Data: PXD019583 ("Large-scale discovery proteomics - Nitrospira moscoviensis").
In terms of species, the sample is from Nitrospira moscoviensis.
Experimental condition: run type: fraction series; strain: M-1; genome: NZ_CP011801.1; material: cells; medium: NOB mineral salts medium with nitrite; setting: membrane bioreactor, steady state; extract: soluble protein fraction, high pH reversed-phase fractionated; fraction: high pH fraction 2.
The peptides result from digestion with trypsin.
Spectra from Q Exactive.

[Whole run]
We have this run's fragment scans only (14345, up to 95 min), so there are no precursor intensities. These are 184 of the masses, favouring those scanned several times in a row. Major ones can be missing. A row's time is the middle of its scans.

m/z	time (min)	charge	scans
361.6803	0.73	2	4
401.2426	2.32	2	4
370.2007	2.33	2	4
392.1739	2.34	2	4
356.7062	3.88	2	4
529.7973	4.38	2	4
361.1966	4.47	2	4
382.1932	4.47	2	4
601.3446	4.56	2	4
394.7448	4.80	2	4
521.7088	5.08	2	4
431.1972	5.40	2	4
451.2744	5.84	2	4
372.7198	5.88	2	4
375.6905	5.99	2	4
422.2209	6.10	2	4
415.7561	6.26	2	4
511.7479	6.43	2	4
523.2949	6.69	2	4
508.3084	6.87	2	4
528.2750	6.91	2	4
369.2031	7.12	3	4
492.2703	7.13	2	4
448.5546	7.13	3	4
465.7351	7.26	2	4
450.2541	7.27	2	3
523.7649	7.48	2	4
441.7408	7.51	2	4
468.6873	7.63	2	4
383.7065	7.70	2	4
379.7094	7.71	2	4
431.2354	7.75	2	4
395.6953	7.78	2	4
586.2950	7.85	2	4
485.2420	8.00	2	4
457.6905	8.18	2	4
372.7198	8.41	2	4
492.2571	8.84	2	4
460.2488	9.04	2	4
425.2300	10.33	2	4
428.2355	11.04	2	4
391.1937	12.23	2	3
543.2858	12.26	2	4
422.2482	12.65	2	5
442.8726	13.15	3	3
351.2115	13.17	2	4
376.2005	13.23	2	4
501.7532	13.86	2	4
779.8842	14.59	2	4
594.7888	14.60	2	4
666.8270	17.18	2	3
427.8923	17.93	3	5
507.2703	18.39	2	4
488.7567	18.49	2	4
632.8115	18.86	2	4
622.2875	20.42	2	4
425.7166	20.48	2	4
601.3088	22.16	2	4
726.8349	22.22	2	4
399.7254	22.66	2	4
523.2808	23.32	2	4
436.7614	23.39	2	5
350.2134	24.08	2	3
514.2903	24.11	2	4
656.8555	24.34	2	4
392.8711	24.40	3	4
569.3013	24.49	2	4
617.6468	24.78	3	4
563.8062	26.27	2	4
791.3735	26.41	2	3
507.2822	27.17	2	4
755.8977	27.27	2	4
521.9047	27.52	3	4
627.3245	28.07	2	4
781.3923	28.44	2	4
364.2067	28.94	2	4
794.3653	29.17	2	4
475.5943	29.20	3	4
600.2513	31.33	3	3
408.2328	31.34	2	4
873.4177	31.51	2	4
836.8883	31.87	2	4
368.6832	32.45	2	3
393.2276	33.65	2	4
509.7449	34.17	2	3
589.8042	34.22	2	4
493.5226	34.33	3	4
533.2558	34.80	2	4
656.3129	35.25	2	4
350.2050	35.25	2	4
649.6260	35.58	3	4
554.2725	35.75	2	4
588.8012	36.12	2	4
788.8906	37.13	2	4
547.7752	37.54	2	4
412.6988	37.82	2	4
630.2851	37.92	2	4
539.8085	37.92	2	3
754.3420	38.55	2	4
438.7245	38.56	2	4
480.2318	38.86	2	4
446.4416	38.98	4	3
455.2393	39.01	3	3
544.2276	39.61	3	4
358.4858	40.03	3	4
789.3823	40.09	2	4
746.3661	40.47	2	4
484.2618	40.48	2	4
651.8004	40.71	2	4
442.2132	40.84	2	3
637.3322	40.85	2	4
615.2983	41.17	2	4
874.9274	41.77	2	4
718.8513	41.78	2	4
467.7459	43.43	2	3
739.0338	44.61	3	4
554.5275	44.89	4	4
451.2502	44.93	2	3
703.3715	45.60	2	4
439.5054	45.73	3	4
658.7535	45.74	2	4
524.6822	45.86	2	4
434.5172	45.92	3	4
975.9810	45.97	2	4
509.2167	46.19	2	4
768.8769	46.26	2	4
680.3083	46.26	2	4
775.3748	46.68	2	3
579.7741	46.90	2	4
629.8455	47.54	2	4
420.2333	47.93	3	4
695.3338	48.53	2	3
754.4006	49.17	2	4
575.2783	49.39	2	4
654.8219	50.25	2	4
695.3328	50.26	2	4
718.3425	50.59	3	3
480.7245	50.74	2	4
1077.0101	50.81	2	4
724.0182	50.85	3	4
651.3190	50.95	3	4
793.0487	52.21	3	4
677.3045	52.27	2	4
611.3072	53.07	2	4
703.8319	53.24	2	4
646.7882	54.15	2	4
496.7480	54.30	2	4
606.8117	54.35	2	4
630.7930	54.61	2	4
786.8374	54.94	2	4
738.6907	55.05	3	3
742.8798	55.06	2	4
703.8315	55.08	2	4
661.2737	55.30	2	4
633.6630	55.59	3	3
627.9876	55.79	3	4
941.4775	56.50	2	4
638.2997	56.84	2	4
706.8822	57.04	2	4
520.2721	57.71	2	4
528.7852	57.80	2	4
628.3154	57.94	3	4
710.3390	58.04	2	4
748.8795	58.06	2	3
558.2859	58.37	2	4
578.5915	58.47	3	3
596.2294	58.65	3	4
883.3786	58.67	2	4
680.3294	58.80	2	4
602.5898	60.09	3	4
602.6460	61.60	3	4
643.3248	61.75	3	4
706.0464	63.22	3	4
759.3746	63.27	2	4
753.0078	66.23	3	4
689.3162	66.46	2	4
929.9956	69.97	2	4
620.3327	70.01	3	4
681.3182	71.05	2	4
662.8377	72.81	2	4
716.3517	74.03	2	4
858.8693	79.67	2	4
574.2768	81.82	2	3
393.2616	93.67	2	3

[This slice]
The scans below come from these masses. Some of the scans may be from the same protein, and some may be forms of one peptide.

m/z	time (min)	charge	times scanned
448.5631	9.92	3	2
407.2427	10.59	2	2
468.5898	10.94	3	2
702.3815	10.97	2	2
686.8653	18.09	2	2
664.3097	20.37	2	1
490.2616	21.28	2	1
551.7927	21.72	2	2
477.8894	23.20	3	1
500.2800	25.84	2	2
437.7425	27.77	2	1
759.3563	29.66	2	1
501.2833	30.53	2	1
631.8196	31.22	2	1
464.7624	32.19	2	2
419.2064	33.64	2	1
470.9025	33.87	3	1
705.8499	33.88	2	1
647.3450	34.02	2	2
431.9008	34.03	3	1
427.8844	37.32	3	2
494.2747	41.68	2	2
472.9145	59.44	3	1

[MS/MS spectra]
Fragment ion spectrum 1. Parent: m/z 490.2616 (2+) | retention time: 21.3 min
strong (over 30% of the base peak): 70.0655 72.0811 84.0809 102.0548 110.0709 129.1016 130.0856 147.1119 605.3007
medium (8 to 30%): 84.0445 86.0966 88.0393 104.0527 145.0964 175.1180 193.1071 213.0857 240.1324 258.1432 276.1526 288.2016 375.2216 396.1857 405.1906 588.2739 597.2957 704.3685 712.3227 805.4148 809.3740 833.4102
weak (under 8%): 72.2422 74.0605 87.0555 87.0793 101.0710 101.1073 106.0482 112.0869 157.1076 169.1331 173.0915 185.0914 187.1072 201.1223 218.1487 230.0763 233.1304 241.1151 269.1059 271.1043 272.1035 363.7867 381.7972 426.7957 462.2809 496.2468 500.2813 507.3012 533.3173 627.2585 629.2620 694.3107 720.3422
Best match: RYGIDVEK
Conf.: 90%
From: LysM domain-containing protein (NITMOv2_2298, A0A0K2GCW8)
Fragment assignments: b5 = 605.3007; y1 = 147.1119; y1-H2O = 129.1016; y1-NH3 = 130.0856; Imm-K-NH3 = 84.0809; Imm-V = 72.0811; Imm-E = 102.0548; y2-H2O = 258.1432; b6 = 704.3685; a7 = 805.4148; b7 = 833.4102; Imm-D = 88.0393; b5-NH3 = 588.2739; y2 = 276.1526; Imm-L/I = 86.0966; Imm-E-H2O = 84.0445; y3 = 375.2216; Imm-R-NH3 = 112.0869; Imm-K = 101.1073
Further peaks fit a co-eluting peptide: TAPDTSSFR, 2+, precursor 491.23. Ions: b2 = 173.0915; y1 = 175.1180; y4 = 496.2468; y5 = 597.2957; y6 = 712.3227; y7 = 809.3740

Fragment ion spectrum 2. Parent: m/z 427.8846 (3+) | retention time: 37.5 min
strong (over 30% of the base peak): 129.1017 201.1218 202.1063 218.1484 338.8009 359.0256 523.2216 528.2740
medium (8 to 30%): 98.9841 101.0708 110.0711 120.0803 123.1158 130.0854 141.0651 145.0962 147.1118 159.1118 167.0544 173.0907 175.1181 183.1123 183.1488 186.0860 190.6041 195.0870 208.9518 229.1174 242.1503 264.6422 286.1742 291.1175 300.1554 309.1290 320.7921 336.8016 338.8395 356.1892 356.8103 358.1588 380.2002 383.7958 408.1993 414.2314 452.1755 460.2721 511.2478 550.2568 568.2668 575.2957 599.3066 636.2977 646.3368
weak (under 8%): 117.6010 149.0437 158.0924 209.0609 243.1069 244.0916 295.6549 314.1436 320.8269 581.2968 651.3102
Best match: HGNVDLADLEAK
Conf.: 99%
From: Glycine dehydrogenase (decarboxylating) (gcvP, A0A0K2G6R6)
Fragment assignments: b5 = 523.2216; y2 = 218.1484; y1-H2O = 129.1017; y2-NH3 = 201.1218; b3 = 309.1290; b4 = 408.1993; Imm-H = 110.0711; y5 = 575.2957; y1 = 147.1118; b2 = 195.0870; b11++ = 568.2668; y6 = 646.3368; internal DLA = 300.1554; y4 = 460.2721; internal DLE = 358.1588; b6 = 636.2977; b3-H2O = 291.1175; a4 = 380.2002; y1-NH3 = 130.0854

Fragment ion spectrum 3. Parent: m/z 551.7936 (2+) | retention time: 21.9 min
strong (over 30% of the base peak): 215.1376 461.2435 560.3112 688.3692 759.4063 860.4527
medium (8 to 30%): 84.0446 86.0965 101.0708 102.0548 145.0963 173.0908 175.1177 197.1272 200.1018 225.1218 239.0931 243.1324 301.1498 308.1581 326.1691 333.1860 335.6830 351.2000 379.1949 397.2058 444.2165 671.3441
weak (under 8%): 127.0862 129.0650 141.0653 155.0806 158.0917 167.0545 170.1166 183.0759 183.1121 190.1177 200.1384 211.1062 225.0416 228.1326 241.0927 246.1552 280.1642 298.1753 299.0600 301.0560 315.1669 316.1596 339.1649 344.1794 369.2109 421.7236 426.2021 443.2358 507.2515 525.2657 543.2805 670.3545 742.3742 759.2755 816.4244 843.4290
Best match: ELTAQVQSAR
Conf.: 99%
From: LysM domain-containing protein (NITMOv2_2298, A0A0K2GCW8)
Fragment assignments: a2 = 215.1376; y5 = 560.3112; y8 = 860.4527; y6 = 688.3692; y4 = 461.2435; y7 = 759.4063; b3-H2O = 326.1691; y3 = 333.1860; Imm-Q = 101.0708; b2 = 243.1324; y1 = 175.1177; Imm-L/I = 86.0965; b2-H2O = 225.1218; y6-NH3 = 671.3441; internal TA = 173.0908; internal TA-CO = 145.0963; y6-H2O++ = 335.6830; a1 = 102.0548; internal AQ = 200.1018; Imm-E-H2O = 84.0446; internal TAQ = 301.1498; b4-H2O = 397.2058; y4-NH3 = 444.2165; internal QV = 228.1326; y2 = 246.1552; y4-H2O = 443.2358; y3-NH3 = 316.1596; b3 = 344.1794; y7-NH3 = 742.3742; y6-H2O = 670.3545; y1-NH3 = 158.0917; b5-H2O = 525.2657; internal QV-CO = 200.1384; y8-H2O++ = 421.7236; y8-NH3 = 843.4290; internal VQS = 315.1669; internal TA-H2O = 155.0806

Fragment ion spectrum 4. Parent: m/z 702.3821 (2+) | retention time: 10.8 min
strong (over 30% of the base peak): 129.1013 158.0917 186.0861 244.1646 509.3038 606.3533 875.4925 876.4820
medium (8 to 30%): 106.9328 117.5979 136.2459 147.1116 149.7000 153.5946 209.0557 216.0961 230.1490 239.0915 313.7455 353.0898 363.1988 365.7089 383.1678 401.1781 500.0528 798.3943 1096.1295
Best match: NANTKPTAPPPAPK
Conf.: 99%
From: Uncharacterized protein (NITMOv2_1068, A0A0K2G9G8)
Fragment assignments: y2 = 244.1646; y1-H2O = 129.1013; y9 = 875.4925; y6 = 606.3533; b2 = 186.0861; a2 = 158.0917; y5 = 509.3038; internal TK = 230.1490; b4 = 401.1781; internal NT = 216.0961; internal APPP = 363.1988; y1 = 147.1116; b4-H2O = 383.1678

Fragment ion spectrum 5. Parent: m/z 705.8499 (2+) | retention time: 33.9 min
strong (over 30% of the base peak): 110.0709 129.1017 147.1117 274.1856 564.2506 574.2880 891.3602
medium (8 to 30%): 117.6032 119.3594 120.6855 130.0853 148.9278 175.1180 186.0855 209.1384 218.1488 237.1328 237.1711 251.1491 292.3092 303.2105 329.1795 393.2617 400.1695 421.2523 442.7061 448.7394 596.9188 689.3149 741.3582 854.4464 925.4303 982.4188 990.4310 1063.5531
Best match: GLIHVSDDGQDVR
Conf.: 99%
From: Transmembrane protein (NITMOv2_0427, A0A0K2G7D0)
Fragment assignments: y2 = 274.1856; Imm-H = 110.0709; y8 = 891.3602; y5 = 574.2880; y10++ = 564.2506; y1 = 175.1180; b4 = 421.2523; y9 = 990.4310; y6 = 689.3149

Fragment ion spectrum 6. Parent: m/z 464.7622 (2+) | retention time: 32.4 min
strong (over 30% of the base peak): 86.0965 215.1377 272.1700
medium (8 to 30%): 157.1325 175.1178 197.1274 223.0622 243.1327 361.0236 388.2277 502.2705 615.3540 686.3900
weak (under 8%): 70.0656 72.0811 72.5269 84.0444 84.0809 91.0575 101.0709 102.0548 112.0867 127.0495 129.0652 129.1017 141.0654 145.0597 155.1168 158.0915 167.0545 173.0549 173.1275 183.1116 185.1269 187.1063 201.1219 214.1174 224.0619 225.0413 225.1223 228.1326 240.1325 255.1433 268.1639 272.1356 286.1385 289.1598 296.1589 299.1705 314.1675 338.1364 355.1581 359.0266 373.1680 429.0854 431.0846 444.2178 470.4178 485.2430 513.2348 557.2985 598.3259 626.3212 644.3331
Best match: ELALNVNR
Conf.: 99%
From: Uncharacterized protein (NITMOv2_3785, A0A0K2GGW2)
Fragment assignments: Imm-L/I = 86.0965; a2 = 215.1377; y4 = 502.2705; y6 = 686.3900; y1 = 175.1178; y5 = 615.3540; b2 = 243.1327; internal LA-CO = 157.1325; y3 = 388.2277; y4-NH3 = 485.2430; y2 = 289.1598; Imm-V = 72.0811; a1 = 102.0548; y2-NH3 = 272.1356; internal LA = 185.1269; b2-H2O = 225.1223; Imm-E-H2O = 84.0444; internal LN = 228.1326; b3-H2O = 296.1589; y1-NH3 = 158.0915; Imm-R-NH3 = 112.0867; internal ALN = 299.1705; b3 = 314.1675; internal NV = 214.1174; y5-NH3 = 598.3259

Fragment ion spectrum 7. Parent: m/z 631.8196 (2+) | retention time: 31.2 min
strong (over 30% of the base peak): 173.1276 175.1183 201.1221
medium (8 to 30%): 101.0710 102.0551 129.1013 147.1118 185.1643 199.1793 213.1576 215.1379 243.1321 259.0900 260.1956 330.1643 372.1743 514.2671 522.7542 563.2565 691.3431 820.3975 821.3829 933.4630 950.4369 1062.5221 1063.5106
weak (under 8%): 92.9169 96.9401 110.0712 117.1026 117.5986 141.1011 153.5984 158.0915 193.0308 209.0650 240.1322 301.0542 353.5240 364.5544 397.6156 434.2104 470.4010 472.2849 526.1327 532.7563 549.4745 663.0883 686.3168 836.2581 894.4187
Best match: SIEIEKEMQR
Conf.: 99%
From: Cation efflux system protein CzcA (czcA, A0A0K2GDU9)
Fragment assignments: a2 = 173.1276; b2 = 201.1221; y1 = 175.1183; y8 = 1062.5221; y6 = 820.3975; b3 = 330.1643; y7 = 933.4630; y5 = 691.3431; internal EIE = 372.1743; internal IE-CO = 215.1379; y4 = 563.2565; Imm-Q = 101.0710; Imm-E = 102.0551; internal IE = 243.1321; y8-H2O++ = 522.7542; y3 = 434.2104; y1-NH3 = 158.0915

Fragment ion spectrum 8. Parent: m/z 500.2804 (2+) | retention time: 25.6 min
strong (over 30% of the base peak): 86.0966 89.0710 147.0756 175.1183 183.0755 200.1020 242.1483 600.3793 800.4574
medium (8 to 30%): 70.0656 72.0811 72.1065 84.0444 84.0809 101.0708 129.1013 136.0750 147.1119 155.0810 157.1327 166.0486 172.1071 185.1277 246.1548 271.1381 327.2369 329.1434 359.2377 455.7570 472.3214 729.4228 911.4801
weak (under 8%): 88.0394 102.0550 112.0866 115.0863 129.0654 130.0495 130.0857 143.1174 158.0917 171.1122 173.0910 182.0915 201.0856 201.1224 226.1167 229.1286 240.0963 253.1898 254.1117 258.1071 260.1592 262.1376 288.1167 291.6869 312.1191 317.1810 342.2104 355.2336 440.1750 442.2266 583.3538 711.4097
Best match: AQAEQILAR
Conf.: 99%
From: Glycine dehydrogenase (decarboxylating) (gcvP, A0A0K2G6R6)
Fragment assignments: y7 = 800.4574; b2 = 200.1020; b2-NH3 = 183.0755; internal QI = 242.1483; Imm-L/I = 86.0966; y1 = 175.1183; y5 = 600.3793; y6 = 729.4228; Imm-Q = 101.0708; y3 = 359.2377; y2 = 246.1548; y4 = 472.3214; internal QAE = 329.1434; internal LA = 185.1277; y8-H2O++ = 455.7570; internal LA-CO = 157.1327; b3 = 271.1381; a2 = 172.1071; Imm-E-H2O = 84.0444; Imm-E = 102.0550; Imm-R-NH3 = 112.0866; y5-NH3 = 583.3538; y3-NH3 = 342.2104; internal AEQI = 442.2266; internal AE = 201.0856; y1-NH3 = 158.0917; y2-NH3 = 229.1286; internal EQ = 258.1071; internal QIL = 355.2336; internal AE-CO = 173.0910; b2-H2O = 182.0915; y6-H2O = 711.4097; b3-NH3 = 254.1117; internal EQ-H2O = 240.0963

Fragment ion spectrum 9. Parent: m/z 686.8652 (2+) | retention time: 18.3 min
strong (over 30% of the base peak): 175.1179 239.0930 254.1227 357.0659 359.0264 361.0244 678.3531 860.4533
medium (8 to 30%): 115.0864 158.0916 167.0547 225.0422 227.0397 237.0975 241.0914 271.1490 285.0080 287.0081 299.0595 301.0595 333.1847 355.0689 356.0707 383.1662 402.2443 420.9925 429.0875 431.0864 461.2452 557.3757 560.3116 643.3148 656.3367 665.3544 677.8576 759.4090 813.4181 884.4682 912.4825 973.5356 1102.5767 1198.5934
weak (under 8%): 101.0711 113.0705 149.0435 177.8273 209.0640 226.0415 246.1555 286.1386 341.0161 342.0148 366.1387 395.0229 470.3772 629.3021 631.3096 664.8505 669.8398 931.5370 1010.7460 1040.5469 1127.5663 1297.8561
Against scan 3, this peptide measures about 270.14 Da heavier. Recurring here: scan 3's y1, y2, y3, y4, y5, y7 and y8.
Best match: NRELTAQVQSAR
Conf.: 99%
From: LysM domain-containing protein (NITMOv2_2298, A0A0K2GCW8)
Fragment assignments: parent-NH3++ = 678.3531; y1 = 175.1179; y8 = 860.4533; b2-NH3 = 254.1227; y10 = 1102.5767; y7 = 759.4090; y9 = 973.5356; b7 = 813.4181; b3-NH3 = 383.1662; b2 = 271.1490; b11 = 1198.5934; y1-NH3 = 158.0916; parent-H2O++ = 677.8576; b8 = 912.4825; y4 = 461.2452; y5 = 560.3116; y3 = 333.1847; Imm-Q = 101.0711; b10 = 1127.5663; b9 = 1040.5469; y2 = 246.1555

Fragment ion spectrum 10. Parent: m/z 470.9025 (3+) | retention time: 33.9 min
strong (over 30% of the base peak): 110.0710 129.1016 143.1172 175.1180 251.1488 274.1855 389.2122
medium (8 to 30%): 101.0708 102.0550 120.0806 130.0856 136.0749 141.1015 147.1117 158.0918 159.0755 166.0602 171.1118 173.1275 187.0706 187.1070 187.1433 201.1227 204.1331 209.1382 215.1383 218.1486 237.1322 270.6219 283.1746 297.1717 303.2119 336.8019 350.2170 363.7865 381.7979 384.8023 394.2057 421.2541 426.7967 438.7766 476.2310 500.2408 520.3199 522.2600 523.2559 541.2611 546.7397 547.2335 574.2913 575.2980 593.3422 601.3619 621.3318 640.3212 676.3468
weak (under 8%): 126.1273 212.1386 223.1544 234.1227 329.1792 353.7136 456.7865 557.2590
The same neutral mass as scan 5, in a different charge state and at about the same time. Recurring here: scan 5's b4, y1, y2 and y5.
Best match: GLIHVSDDGQDVR
Conf.: 99%
From: Transmembrane protein (NITMOv2_0427, A0A0K2G7D0)
Fragment assignments: y2 = 274.1855; a2 = 143.1172; y1 = 175.1180; Imm-H = 110.0710; y3 = 389.2122; b2 = 171.1118; internal IHV = 350.2170; Imm-Q = 101.0708; y5 = 574.2913; b4 = 421.2541; y4-NH3 = 500.2408; y1-NH3 = 158.0918; b5 = 520.3199; y5-NH3 = 557.2590

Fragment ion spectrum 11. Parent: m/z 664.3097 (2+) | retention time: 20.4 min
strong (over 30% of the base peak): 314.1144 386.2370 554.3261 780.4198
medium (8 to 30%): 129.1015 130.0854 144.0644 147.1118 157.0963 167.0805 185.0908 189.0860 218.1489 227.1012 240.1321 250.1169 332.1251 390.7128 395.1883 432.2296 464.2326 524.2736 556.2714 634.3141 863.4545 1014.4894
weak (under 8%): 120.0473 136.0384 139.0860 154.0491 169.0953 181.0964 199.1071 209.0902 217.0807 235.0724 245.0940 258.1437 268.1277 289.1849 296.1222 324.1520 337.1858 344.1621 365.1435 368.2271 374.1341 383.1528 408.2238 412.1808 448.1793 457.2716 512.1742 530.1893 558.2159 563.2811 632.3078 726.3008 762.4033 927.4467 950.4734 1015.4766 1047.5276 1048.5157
Best match: DTPSM[Oxidation]PEPAPAAK
Conf.: 99%
From: LysM domain-containing protein (NITMOv2_2298, A0A0K2GCW8)
Fragment assignments: y8 = 780.4198; y4 = 386.2370; y6 = 554.3261; internal PSM[Oxidation]-H2O = 314.1144; internal PSM[Oxidation] = 332.1251; y11++ = 556.2714; internal PS = 185.0908; y1 = 147.1118; a2 = 189.0860; y11-CH4SO++ = 524.2736; y2 = 218.1489; y1-H2O = 129.1015; internal PS-CO = 157.0963; internal PE = 227.1012; internal APA = 240.1321; y9++ = 464.2326; internal PEPA = 395.1883; y9-CH4SO = 863.4545; y9-CH4SO++ = 432.2296; y10 = 1014.4894; internal PS-H2O = 167.0805; y1-NH3 = 130.0854; y8++ = 390.7128; internal PAPAA = 408.2238; internal PA = 169.0953; b2 = 217.0807; b4-H2O = 383.1528; internal TP-H2O = 181.0964; internal PSM[Oxidation]PE = 558.2159; b3-H2O = 296.1222; y9 = 927.4467; internal PAPA = 337.1858; y4-H2O = 368.2271; internal SM[Oxidation] = 235.0724; b5-H2O = 530.1893; internal PE-H2O = 209.0902; parent-CH4SO++ = 632.3078; internal PEPAPA = 563.2811; y3 = 289.1849; y8-H2O = 762.4033; y5 = 457.2716; internal M[Oxidation]P = 245.0940; internal TP = 199.1071; internal PEP = 324.1520; internal M[Oxidation]PE = 374.1341

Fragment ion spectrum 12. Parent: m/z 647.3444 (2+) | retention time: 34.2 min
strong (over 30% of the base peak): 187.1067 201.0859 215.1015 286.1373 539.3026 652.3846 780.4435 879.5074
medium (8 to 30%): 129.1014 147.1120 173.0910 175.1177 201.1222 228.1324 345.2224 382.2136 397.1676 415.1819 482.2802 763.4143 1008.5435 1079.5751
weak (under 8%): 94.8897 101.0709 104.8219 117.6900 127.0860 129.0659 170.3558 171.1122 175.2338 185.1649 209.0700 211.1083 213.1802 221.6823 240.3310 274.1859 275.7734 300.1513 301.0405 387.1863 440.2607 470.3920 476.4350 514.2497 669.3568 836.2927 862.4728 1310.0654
Best match: DVAEVQIGHAVR
Conf.: 99%
From: Cation efflux system protein CzcA (czcA, A0A0K2GDU9)
Fragment assignments: a2 = 187.1067; b2 = 215.1015; y7 = 780.4435; y5 = 539.3026; internal AE = 201.0859; y8 = 879.5074; b3 = 286.1373; y6 = 652.3846; b4 = 415.1819; y1 = 175.1177; y9 = 1008.5435; y7-NH3 = 763.4143; y4 = 482.2802; internal VQ = 228.1324; y7-NH3++ = 382.2136; b4-H2O = 397.1676; internal AE-CO = 173.0910; y3 = 345.2224; y2 = 274.1859; y8++ = 440.2607; internal VA = 171.1122; internal VAE = 300.1513; a4 = 387.1863; b5 = 514.2497; Imm-Q = 101.0709

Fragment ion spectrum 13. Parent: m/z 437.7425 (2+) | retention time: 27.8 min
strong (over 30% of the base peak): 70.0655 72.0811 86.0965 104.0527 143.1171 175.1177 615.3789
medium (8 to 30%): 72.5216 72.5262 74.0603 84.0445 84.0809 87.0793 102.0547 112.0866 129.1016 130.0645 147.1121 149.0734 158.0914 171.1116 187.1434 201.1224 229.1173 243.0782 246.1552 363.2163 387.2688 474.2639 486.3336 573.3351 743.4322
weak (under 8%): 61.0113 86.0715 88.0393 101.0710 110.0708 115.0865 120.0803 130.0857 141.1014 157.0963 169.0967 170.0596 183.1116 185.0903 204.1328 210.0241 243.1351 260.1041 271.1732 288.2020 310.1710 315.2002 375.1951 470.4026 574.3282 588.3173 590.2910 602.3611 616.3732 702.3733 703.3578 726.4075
Best match: MQEVVLR
Conf.: 99%
From: Uncharacterized protein (NITMOv2_3785, A0A0K2GGW2)
Fragment assignments: Imm-L/I = 86.0965; Imm-M = 104.0527; Imm-V = 72.0811; y1 = 175.1177; y5 = 615.3789; Imm-E = 102.0547; Imm-E-H2O = 84.0445; y6-H2O++ = 363.2163; Imm-R-NH3 = 112.0866; y4 = 486.3336; internal EV = 229.1173; internal EV-CO = 201.1224; y1-NH3 = 158.0914; y6 = 743.4322; y3 = 387.2688; b2-NH3 = 243.0782; y2-NH3 = 271.1732; y2 = 288.2020; y6-NH3 = 726.4075; Imm-Q = 101.0710; b2 = 260.1041
Further peaks fit a co-eluting peptide: GLEVVEAR, 2+, precursor 436.74. Ions: b2 = 171.1116; y2 = 246.1552; y3 = 375.1951; y4 = 474.2639; y5 = 573.3351; y6 = 702.3733

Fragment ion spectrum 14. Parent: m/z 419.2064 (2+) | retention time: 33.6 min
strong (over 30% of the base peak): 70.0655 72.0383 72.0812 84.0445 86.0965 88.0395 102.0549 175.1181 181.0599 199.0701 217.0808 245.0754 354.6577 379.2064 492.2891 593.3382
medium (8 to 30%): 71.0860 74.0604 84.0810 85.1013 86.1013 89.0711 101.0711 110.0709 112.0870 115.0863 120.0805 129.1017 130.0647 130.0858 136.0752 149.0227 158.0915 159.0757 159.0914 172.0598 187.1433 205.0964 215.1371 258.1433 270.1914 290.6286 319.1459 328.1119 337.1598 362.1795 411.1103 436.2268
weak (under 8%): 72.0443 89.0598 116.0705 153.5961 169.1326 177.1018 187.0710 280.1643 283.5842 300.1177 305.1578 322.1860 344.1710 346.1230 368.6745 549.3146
Best match: DETIGFR
Conf.: 99%
From: Sulfatase-modifying factor enzyme-like domain-containing protein (NITMOv2_3646, A0A0K2GGF1)
Fragment assignments: a2 = 217.0808; Imm-L/I = 86.0965; y3 = 379.2064; y5 = 593.3382; b2 = 245.0754; y1 = 175.1181; Imm-E = 102.0549; y4 = 492.2891; a1 = 88.0395; Imm-E-H2O = 84.0445; internal TI-CO = 187.1433; y3-NH3 = 362.1795; b3-H2O = 328.1119; Imm-F = 120.0805; y1-NH3 = 158.0915; Imm-R-NH3 = 112.0870; internal TI = 215.1371; Imm-T = 74.0604; internal GF = 205.0964; b3 = 346.1230; y2 = 322.1860; y2-NH3 = 305.1578; internal GF-CO = 177.1018

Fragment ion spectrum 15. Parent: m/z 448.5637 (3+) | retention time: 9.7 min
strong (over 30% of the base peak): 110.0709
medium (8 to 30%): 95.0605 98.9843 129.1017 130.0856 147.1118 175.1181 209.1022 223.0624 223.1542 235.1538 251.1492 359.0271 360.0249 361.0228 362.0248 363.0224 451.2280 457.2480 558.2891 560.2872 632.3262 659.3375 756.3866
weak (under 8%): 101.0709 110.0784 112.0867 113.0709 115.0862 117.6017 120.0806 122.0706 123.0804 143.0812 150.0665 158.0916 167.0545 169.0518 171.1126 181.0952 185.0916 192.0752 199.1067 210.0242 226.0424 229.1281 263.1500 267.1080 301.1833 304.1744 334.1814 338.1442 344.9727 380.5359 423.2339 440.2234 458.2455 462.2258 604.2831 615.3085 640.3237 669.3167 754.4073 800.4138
Best match: HLAEHPTTPANR
Conf.: 99%
From: Cation efflux system protein CzcA (czcA, A0A0K2GDU9)
Fragment assignments: Imm-H = 110.0709; y1 = 175.1181; y4 = 457.2480; b4 = 451.2280; b2 = 251.1492; y5 = 558.2891; y7 = 756.3866; y6 = 659.3375; a2 = 223.1542; Imm-R-NH3 = 112.0867; internal AEH = 338.1442; y4-NH3 = 440.2234; y1-NH3 = 158.0916; y4++ = 229.1281; a4 = 423.2339; b3-H2O = 304.1744

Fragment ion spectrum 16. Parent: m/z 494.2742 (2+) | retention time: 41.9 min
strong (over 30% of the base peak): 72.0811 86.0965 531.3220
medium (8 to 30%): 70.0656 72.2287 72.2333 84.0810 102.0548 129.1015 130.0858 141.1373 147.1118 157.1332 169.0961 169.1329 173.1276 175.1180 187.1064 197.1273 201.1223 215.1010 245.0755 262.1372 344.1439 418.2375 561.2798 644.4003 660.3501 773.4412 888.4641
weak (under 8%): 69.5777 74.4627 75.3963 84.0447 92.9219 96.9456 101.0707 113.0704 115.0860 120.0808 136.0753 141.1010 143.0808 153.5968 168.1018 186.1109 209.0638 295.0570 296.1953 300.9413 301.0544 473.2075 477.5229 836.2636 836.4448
Best match: VDELLSGVR
Conf.: 99%
From: Cation efflux system protein CzcA (czcA, A0A0K2GDU9)
Fragment assignments: Imm-L/I = 86.0965; Imm-V = 72.0811; y5 = 531.3220; b2 = 215.1010; y1 = 175.1180; y4 = 418.2375; a2 = 187.1064; internal DE = 245.0755; y8 = 888.4641; y7 = 773.4412; b3 = 344.1439; Imm-E = 102.0548; y6 = 644.4003; internal LS-CO = 173.1276; internal LS = 201.1223; Imm-E-H2O = 84.0447

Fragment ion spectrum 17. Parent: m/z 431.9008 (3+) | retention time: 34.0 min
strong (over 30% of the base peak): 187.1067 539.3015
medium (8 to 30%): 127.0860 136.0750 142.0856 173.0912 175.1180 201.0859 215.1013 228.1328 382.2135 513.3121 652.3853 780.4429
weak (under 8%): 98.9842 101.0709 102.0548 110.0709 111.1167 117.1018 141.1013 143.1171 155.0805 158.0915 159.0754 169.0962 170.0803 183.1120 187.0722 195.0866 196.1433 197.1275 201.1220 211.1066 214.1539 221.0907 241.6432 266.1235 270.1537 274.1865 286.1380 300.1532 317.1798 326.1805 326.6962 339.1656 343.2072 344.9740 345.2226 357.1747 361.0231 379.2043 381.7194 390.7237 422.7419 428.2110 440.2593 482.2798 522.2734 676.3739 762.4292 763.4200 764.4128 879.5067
Same neutral mass as scan 12, at another charge and at about the same time. Shared peaks include scan 12's y2, y3, y4, y5, y6, y7, y8 and y8++.
Best match: DVAEVQIGHAVR
Conf.: 99%
From: Cation efflux system protein CzcA (czcA, A0A0K2GDU9)
Fragment assignments: a2 = 187.1067; y5 = 539.3015; internal AE = 201.0859; y6 = 652.3853; b2 = 215.1013; y7 = 780.4429; internal VQ = 228.1328; internal AE-CO = 173.0912; y1 = 175.1180; y7-NH3++ = 382.2135; Imm-Q = 101.0709; y3 = 345.2226; y4 = 482.2798; y8 = 879.5067; Imm-E = 102.0548; internal VAE = 300.1532; y7-NH3 = 763.4200; internal EVQ-H2O = 339.1656; y8++ = 440.2593; y2 = 274.1865; y5++ = 270.1537; Imm-H = 110.0709; y4++ = 241.6432; internal GHA = 266.1235; internal AEVQ = 428.2110; y6++ = 326.6962; internal GH = 195.0866; internal EVQ = 357.1747; y5-NH3 = 522.2734; y7++ = 390.7237; internal IGHA = 379.2043; y1-NH3 = 158.0915; b3 = 286.1380

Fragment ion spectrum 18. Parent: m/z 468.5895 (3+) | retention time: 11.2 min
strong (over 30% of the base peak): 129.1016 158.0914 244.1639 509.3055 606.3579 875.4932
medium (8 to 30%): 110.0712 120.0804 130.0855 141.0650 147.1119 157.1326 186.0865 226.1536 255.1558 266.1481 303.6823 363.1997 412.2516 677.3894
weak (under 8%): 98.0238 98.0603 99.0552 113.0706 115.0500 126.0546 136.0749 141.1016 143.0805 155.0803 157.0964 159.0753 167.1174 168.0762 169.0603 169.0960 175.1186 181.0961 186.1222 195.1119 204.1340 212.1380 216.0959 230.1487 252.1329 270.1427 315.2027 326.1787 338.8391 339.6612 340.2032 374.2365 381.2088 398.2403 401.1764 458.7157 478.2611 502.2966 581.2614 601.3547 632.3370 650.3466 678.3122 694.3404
Same neutral mass as scan 4, in a different charge state and at about the same time. Shared peaks include scan 4's b2, b4, y1, y2, y5, y6 and y9.
Best match: NANTKPTAPPPAPK
Conf.: 99%
From: Uncharacterized protein (NITMOv2_1068, A0A0K2G9G8)
Fragment assignments: y1-H2O = 129.1016; y2 = 244.1639; y5 = 509.3055; y6 = 606.3579; a2 = 158.0914; y9 = 875.4932; y6++ = 303.6823; b2 = 186.0865; internal APPP = 363.1997; y4 = 412.2516; y1 = 147.1119; internal APP = 266.1481; y1-NH3 = 130.0855; y5++ = 255.1558; y2-H2O = 226.1536; y7 = 677.3894; internal AP = 169.0960; internal TK = 230.1487; internal PTA-H2O = 252.1329; internal PP = 195.1119; internal TK-H2O = 212.1380; internal PTA = 270.1427; b2-NH3 = 169.0603; b2-H2O = 168.0762; y10++ = 502.2966; internal NT = 216.0959; y8-NH3++ = 381.2088; internal AP-CO = 141.1016; y3 = 315.2027; internal PP-CO = 167.1174; b4 = 401.1764; internal KPTA = 398.2403

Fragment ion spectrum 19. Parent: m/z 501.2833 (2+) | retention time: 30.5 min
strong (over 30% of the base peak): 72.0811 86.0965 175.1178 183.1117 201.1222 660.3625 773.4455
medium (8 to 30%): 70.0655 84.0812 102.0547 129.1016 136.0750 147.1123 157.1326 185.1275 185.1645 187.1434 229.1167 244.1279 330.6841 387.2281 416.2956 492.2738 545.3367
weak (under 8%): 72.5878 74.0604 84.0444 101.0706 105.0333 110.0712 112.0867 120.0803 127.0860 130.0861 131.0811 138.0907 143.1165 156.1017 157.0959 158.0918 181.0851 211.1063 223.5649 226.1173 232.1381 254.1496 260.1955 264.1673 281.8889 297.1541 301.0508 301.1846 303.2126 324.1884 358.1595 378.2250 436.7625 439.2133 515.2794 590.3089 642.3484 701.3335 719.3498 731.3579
Best match: EVLDELKR
Conf.: 99%
From: Glycine dehydrogenase (decarboxylating) (gcvP, A0A0K2G6R6)
Fragment assignments: Imm-L/I = 86.0965; a2 = 201.1222; Imm-V = 72.0811; y6 = 773.4455; y5 = 660.3625; y1 = 175.1178; b2 = 229.1167; y4 = 545.3367; y6++ = 387.2281; y3 = 416.2956; Imm-K-NH3 = 84.0812; y5++ = 330.6841; a1 = 102.0547; parent-H2O++ = 492.2738; b2-H2O = 211.1063; y2 = 303.2126; y4-H2O++ = 264.1673; Imm-E-H2O = 84.0444; y7++ = 436.7625; Imm-R-NH3 = 112.0867; b4-H2O = 439.2133; internal LDE = 358.1595; y1-NH3 = 158.0918; y5-H2O = 642.3484; b3-H2O = 324.1884; y6-H2O++ = 378.2250

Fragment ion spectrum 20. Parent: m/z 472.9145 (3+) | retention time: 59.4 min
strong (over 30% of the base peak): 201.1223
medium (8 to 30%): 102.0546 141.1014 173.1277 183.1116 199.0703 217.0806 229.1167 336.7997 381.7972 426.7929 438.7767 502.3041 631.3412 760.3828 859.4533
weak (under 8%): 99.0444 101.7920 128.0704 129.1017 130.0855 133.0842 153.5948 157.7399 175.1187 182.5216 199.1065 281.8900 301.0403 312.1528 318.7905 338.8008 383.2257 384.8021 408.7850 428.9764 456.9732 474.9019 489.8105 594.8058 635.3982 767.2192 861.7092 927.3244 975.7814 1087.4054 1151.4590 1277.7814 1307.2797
Best match: DIESIVEEAQRK
Conf.: 90%
From: Cation efflux system protein CzcA (czcA, A0A0K2GDU9)
Fragment assignments: a2 = 201.1223; y7 = 859.4533; y6 = 760.3828; b2 = 229.1167; y5 = 631.3412; y4 = 502.3041; Imm-E = 102.0546; y10++ = 594.8058; y1-H2O = 129.1017; y1-NH3 = 130.0855

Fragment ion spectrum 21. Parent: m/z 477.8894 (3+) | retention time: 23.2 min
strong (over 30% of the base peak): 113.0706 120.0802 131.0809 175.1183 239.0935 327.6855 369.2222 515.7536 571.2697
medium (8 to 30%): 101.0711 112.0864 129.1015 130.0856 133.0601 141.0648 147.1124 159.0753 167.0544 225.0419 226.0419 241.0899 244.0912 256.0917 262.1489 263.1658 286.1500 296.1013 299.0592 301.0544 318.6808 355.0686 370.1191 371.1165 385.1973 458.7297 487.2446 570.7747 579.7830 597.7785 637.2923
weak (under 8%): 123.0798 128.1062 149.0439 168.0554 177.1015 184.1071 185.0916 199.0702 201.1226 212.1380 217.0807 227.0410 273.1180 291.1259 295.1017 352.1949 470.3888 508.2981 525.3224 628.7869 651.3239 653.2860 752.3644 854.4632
Best match: GTDQGGFDERPPR
Conf.: 99%
From: Sulfatase-modifying factor enzyme-like domain-containing protein (NITMOv2_3646, A0A0K2GGF1)
Fragment assignments: y5++ = 327.6855; y9++ = 515.7536; y3 = 369.2222; y10-NH3++ = 571.2697; a2 = 131.0809; Imm-F = 120.0802; y1 = 175.1183; y10++ = 579.7830; b2-H2O = 141.0648; b2 = 159.0753; y11++ = 637.2923; y8++ = 487.2446; y4++ = 263.1658; b3-H2O = 256.0917; y5-H2O++ = 318.6808; y10-H2O++ = 570.7747; y6++ = 385.1973; Imm-R-NH3 = 112.0864; internal DQ = 244.0912; internal ER = 286.1500; Imm-Q = 101.0711; y7++ = 458.7297; internal TD-H2O = 199.0702; internal TD = 217.0807; y6-NH3 = 752.3644; y11-NH3++ = 628.7869; y3-NH3 = 352.1949; y4 = 525.3224; y4-NH3 = 508.2981

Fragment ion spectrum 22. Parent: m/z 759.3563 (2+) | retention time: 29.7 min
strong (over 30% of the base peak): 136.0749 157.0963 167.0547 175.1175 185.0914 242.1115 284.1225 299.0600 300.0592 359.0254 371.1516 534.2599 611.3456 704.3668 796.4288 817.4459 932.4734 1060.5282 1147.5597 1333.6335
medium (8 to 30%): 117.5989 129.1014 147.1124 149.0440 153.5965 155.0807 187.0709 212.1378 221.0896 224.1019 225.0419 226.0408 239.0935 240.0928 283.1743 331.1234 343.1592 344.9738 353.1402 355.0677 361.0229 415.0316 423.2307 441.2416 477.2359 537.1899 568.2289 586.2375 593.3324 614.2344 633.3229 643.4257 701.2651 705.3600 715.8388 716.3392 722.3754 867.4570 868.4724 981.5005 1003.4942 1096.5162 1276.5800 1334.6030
Best match: SPGESGADIAVGSSQR
Conf.: 99%
From: Glycine dehydrogenase (decarboxylating) (gcvP, A0A0K2G6R6)
Fragment assignments: y12 = 1147.5597; y7 = 704.3668; a2 = 157.0963; y5 = 534.2599; y8 = 817.4459; y11 = 1060.5282; y9 = 932.4734; b3 = 242.1115; b4 = 371.1516; internal PGE = 284.1225; y14 = 1333.6335; y1 = 175.1175; b2 = 185.0914; y6 = 633.3229; b3-H2O = 224.1019; y10 = 1003.4942; b8 = 701.2651; a4 = 343.1592; internal PG = 155.0807; b4-H2O = 353.1402; y15++ isotope = 716.3392; b7-H2O = 568.2289; internal GE = 187.0709; y15++ = 715.8388; y4 = 477.2359; b7 = 586.2375; internal GESG = 331.1234; y13 = 1276.5800

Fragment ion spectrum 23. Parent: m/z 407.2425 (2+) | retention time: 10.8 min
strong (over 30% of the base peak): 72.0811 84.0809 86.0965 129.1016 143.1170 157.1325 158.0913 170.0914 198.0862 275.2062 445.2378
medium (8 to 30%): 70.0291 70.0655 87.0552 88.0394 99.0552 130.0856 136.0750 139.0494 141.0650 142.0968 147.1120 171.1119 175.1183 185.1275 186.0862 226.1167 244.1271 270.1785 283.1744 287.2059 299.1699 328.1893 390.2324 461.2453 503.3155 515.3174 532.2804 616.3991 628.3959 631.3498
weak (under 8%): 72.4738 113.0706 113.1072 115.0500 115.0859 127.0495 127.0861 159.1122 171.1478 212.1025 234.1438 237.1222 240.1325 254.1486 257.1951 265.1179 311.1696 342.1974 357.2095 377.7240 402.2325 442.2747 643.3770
Best match: AVVVPNSK
Conf.: 99%
From: STAS/SEC14 domain-containing protein (NITMOv2_1897, A0A0K2GCJ1)
Fragment assignments: y1-H2O = 129.1016; a2 = 143.1170; Imm-V = 72.0811; Imm-K-NH3 = 84.0809; y4 = 445.2378; b2 = 171.1119; Imm-N = 87.0552; y1 = 147.1120; b3 = 270.1785; Imm-P = 70.0655; y1-NH3 = 130.0856; y2 = 234.1438; y6 = 643.3770

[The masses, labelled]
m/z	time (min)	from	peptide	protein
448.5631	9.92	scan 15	HLAEHPTTPANR	czcA
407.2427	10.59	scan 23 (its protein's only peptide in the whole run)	AVVVPNSK	STAS/SEC14 domain-containing protein (A0A0K2GCJ1) (rests on one peptide)
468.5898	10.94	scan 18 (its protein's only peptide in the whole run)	NANTKPTAPPPAPK	Uncharacterized protein (A0A0K2G9G8) (rests on one peptide)
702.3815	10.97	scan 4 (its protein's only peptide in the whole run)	NANTKPTAPPPAPK	Uncharacterized protein (A0A0K2G9G8) (rests on one peptide)
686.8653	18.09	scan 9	NRELTAQVQSAR	LysM domain-containing protein (A0A0K2GCW8)
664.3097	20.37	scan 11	DTPSM[Oxidation]PEPAPAAK	LysM domain-containing protein (A0A0K2GCW8)
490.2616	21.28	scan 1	RYGIDVEK	LysM domain-containing protein (A0A0K2GCW8)
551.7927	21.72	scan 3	ELTAQVQSAR	LysM domain-containing protein (A0A0K2GCW8)
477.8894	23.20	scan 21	GTDQGGFDERPPR	Sulfatase-modifying factor enzyme-like domain-containing protein (A0A0K2GGF1)
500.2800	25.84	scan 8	AQAEQILAR	gcvP
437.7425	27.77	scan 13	MQEVVLR	Uncharacterized protein (A0A0K2GGW2)
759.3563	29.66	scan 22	SPGESGADIAVGSSQR	gcvP
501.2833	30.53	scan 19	EVLDELKR	gcvP
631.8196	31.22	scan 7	SIEIEKEMQR	czcA
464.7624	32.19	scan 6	ELALNVNR	Uncharacterized protein (A0A0K2GGW2)
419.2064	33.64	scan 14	DETIGFR	Sulfatase-modifying factor enzyme-like domain-containing protein (A0A0K2GGF1)
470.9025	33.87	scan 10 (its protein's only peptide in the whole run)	GLIHVSDDGQDVR	Transmembrane protein (A0A0K2G7D0) (rests on one peptide)
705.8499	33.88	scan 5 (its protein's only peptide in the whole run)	GLIHVSDDGQDVR	Transmembrane protein (A0A0K2G7D0) (rests on one peptide)
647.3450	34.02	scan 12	DVAEVQIGHAVR	czcA
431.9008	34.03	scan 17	DVAEVQIGHAVR	czcA
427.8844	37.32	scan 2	HGNVDLADLEAK	gcvP
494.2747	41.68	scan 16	VDELLSGVR	czcA
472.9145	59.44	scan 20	DIESIVEEAQRK	czcA

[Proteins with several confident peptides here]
- Scans 1, 3, 9 and 11: 4 peptides of LysM domain-containing protein (NITMOv2_2298, A0A0K2GCW8). These scans cover residues 81-92, 156-168 and 188-195 of its 218 residues.
- Scans 2, 8, 19 and 22: 4 peptides of Glycine dehydrogenase (decarboxylating) (gcvP, A0A0K2G6R6). These scans cover residues 65-72, 259-274, 400-408 and 629-640 of its 962 residues.
- Scans 6 and 13: 2 peptides of Uncharacterized protein (NITMOv2_3785, A0A0K2GGW2). These scans cover residues 22-29 and 61-67 of its 90 residues.
- Scans 7, 12, 15, 16, 17 and 20: 5 peptides of Cation efflux system protein CzcA (czcA, A0A0K2GDU9). These scans cover residues 267-278, 425-436, 584-593, 670-678 and 832-843 of its 1055 residues.
- Scans 14 and 21: 2 peptides of Sulfatase-modifying factor enzyme-like domain-containing protein (NITMOv2_3646, A0A0K2GGF1). These scans cover residues 71-83 and 274-280 of its 313 residues.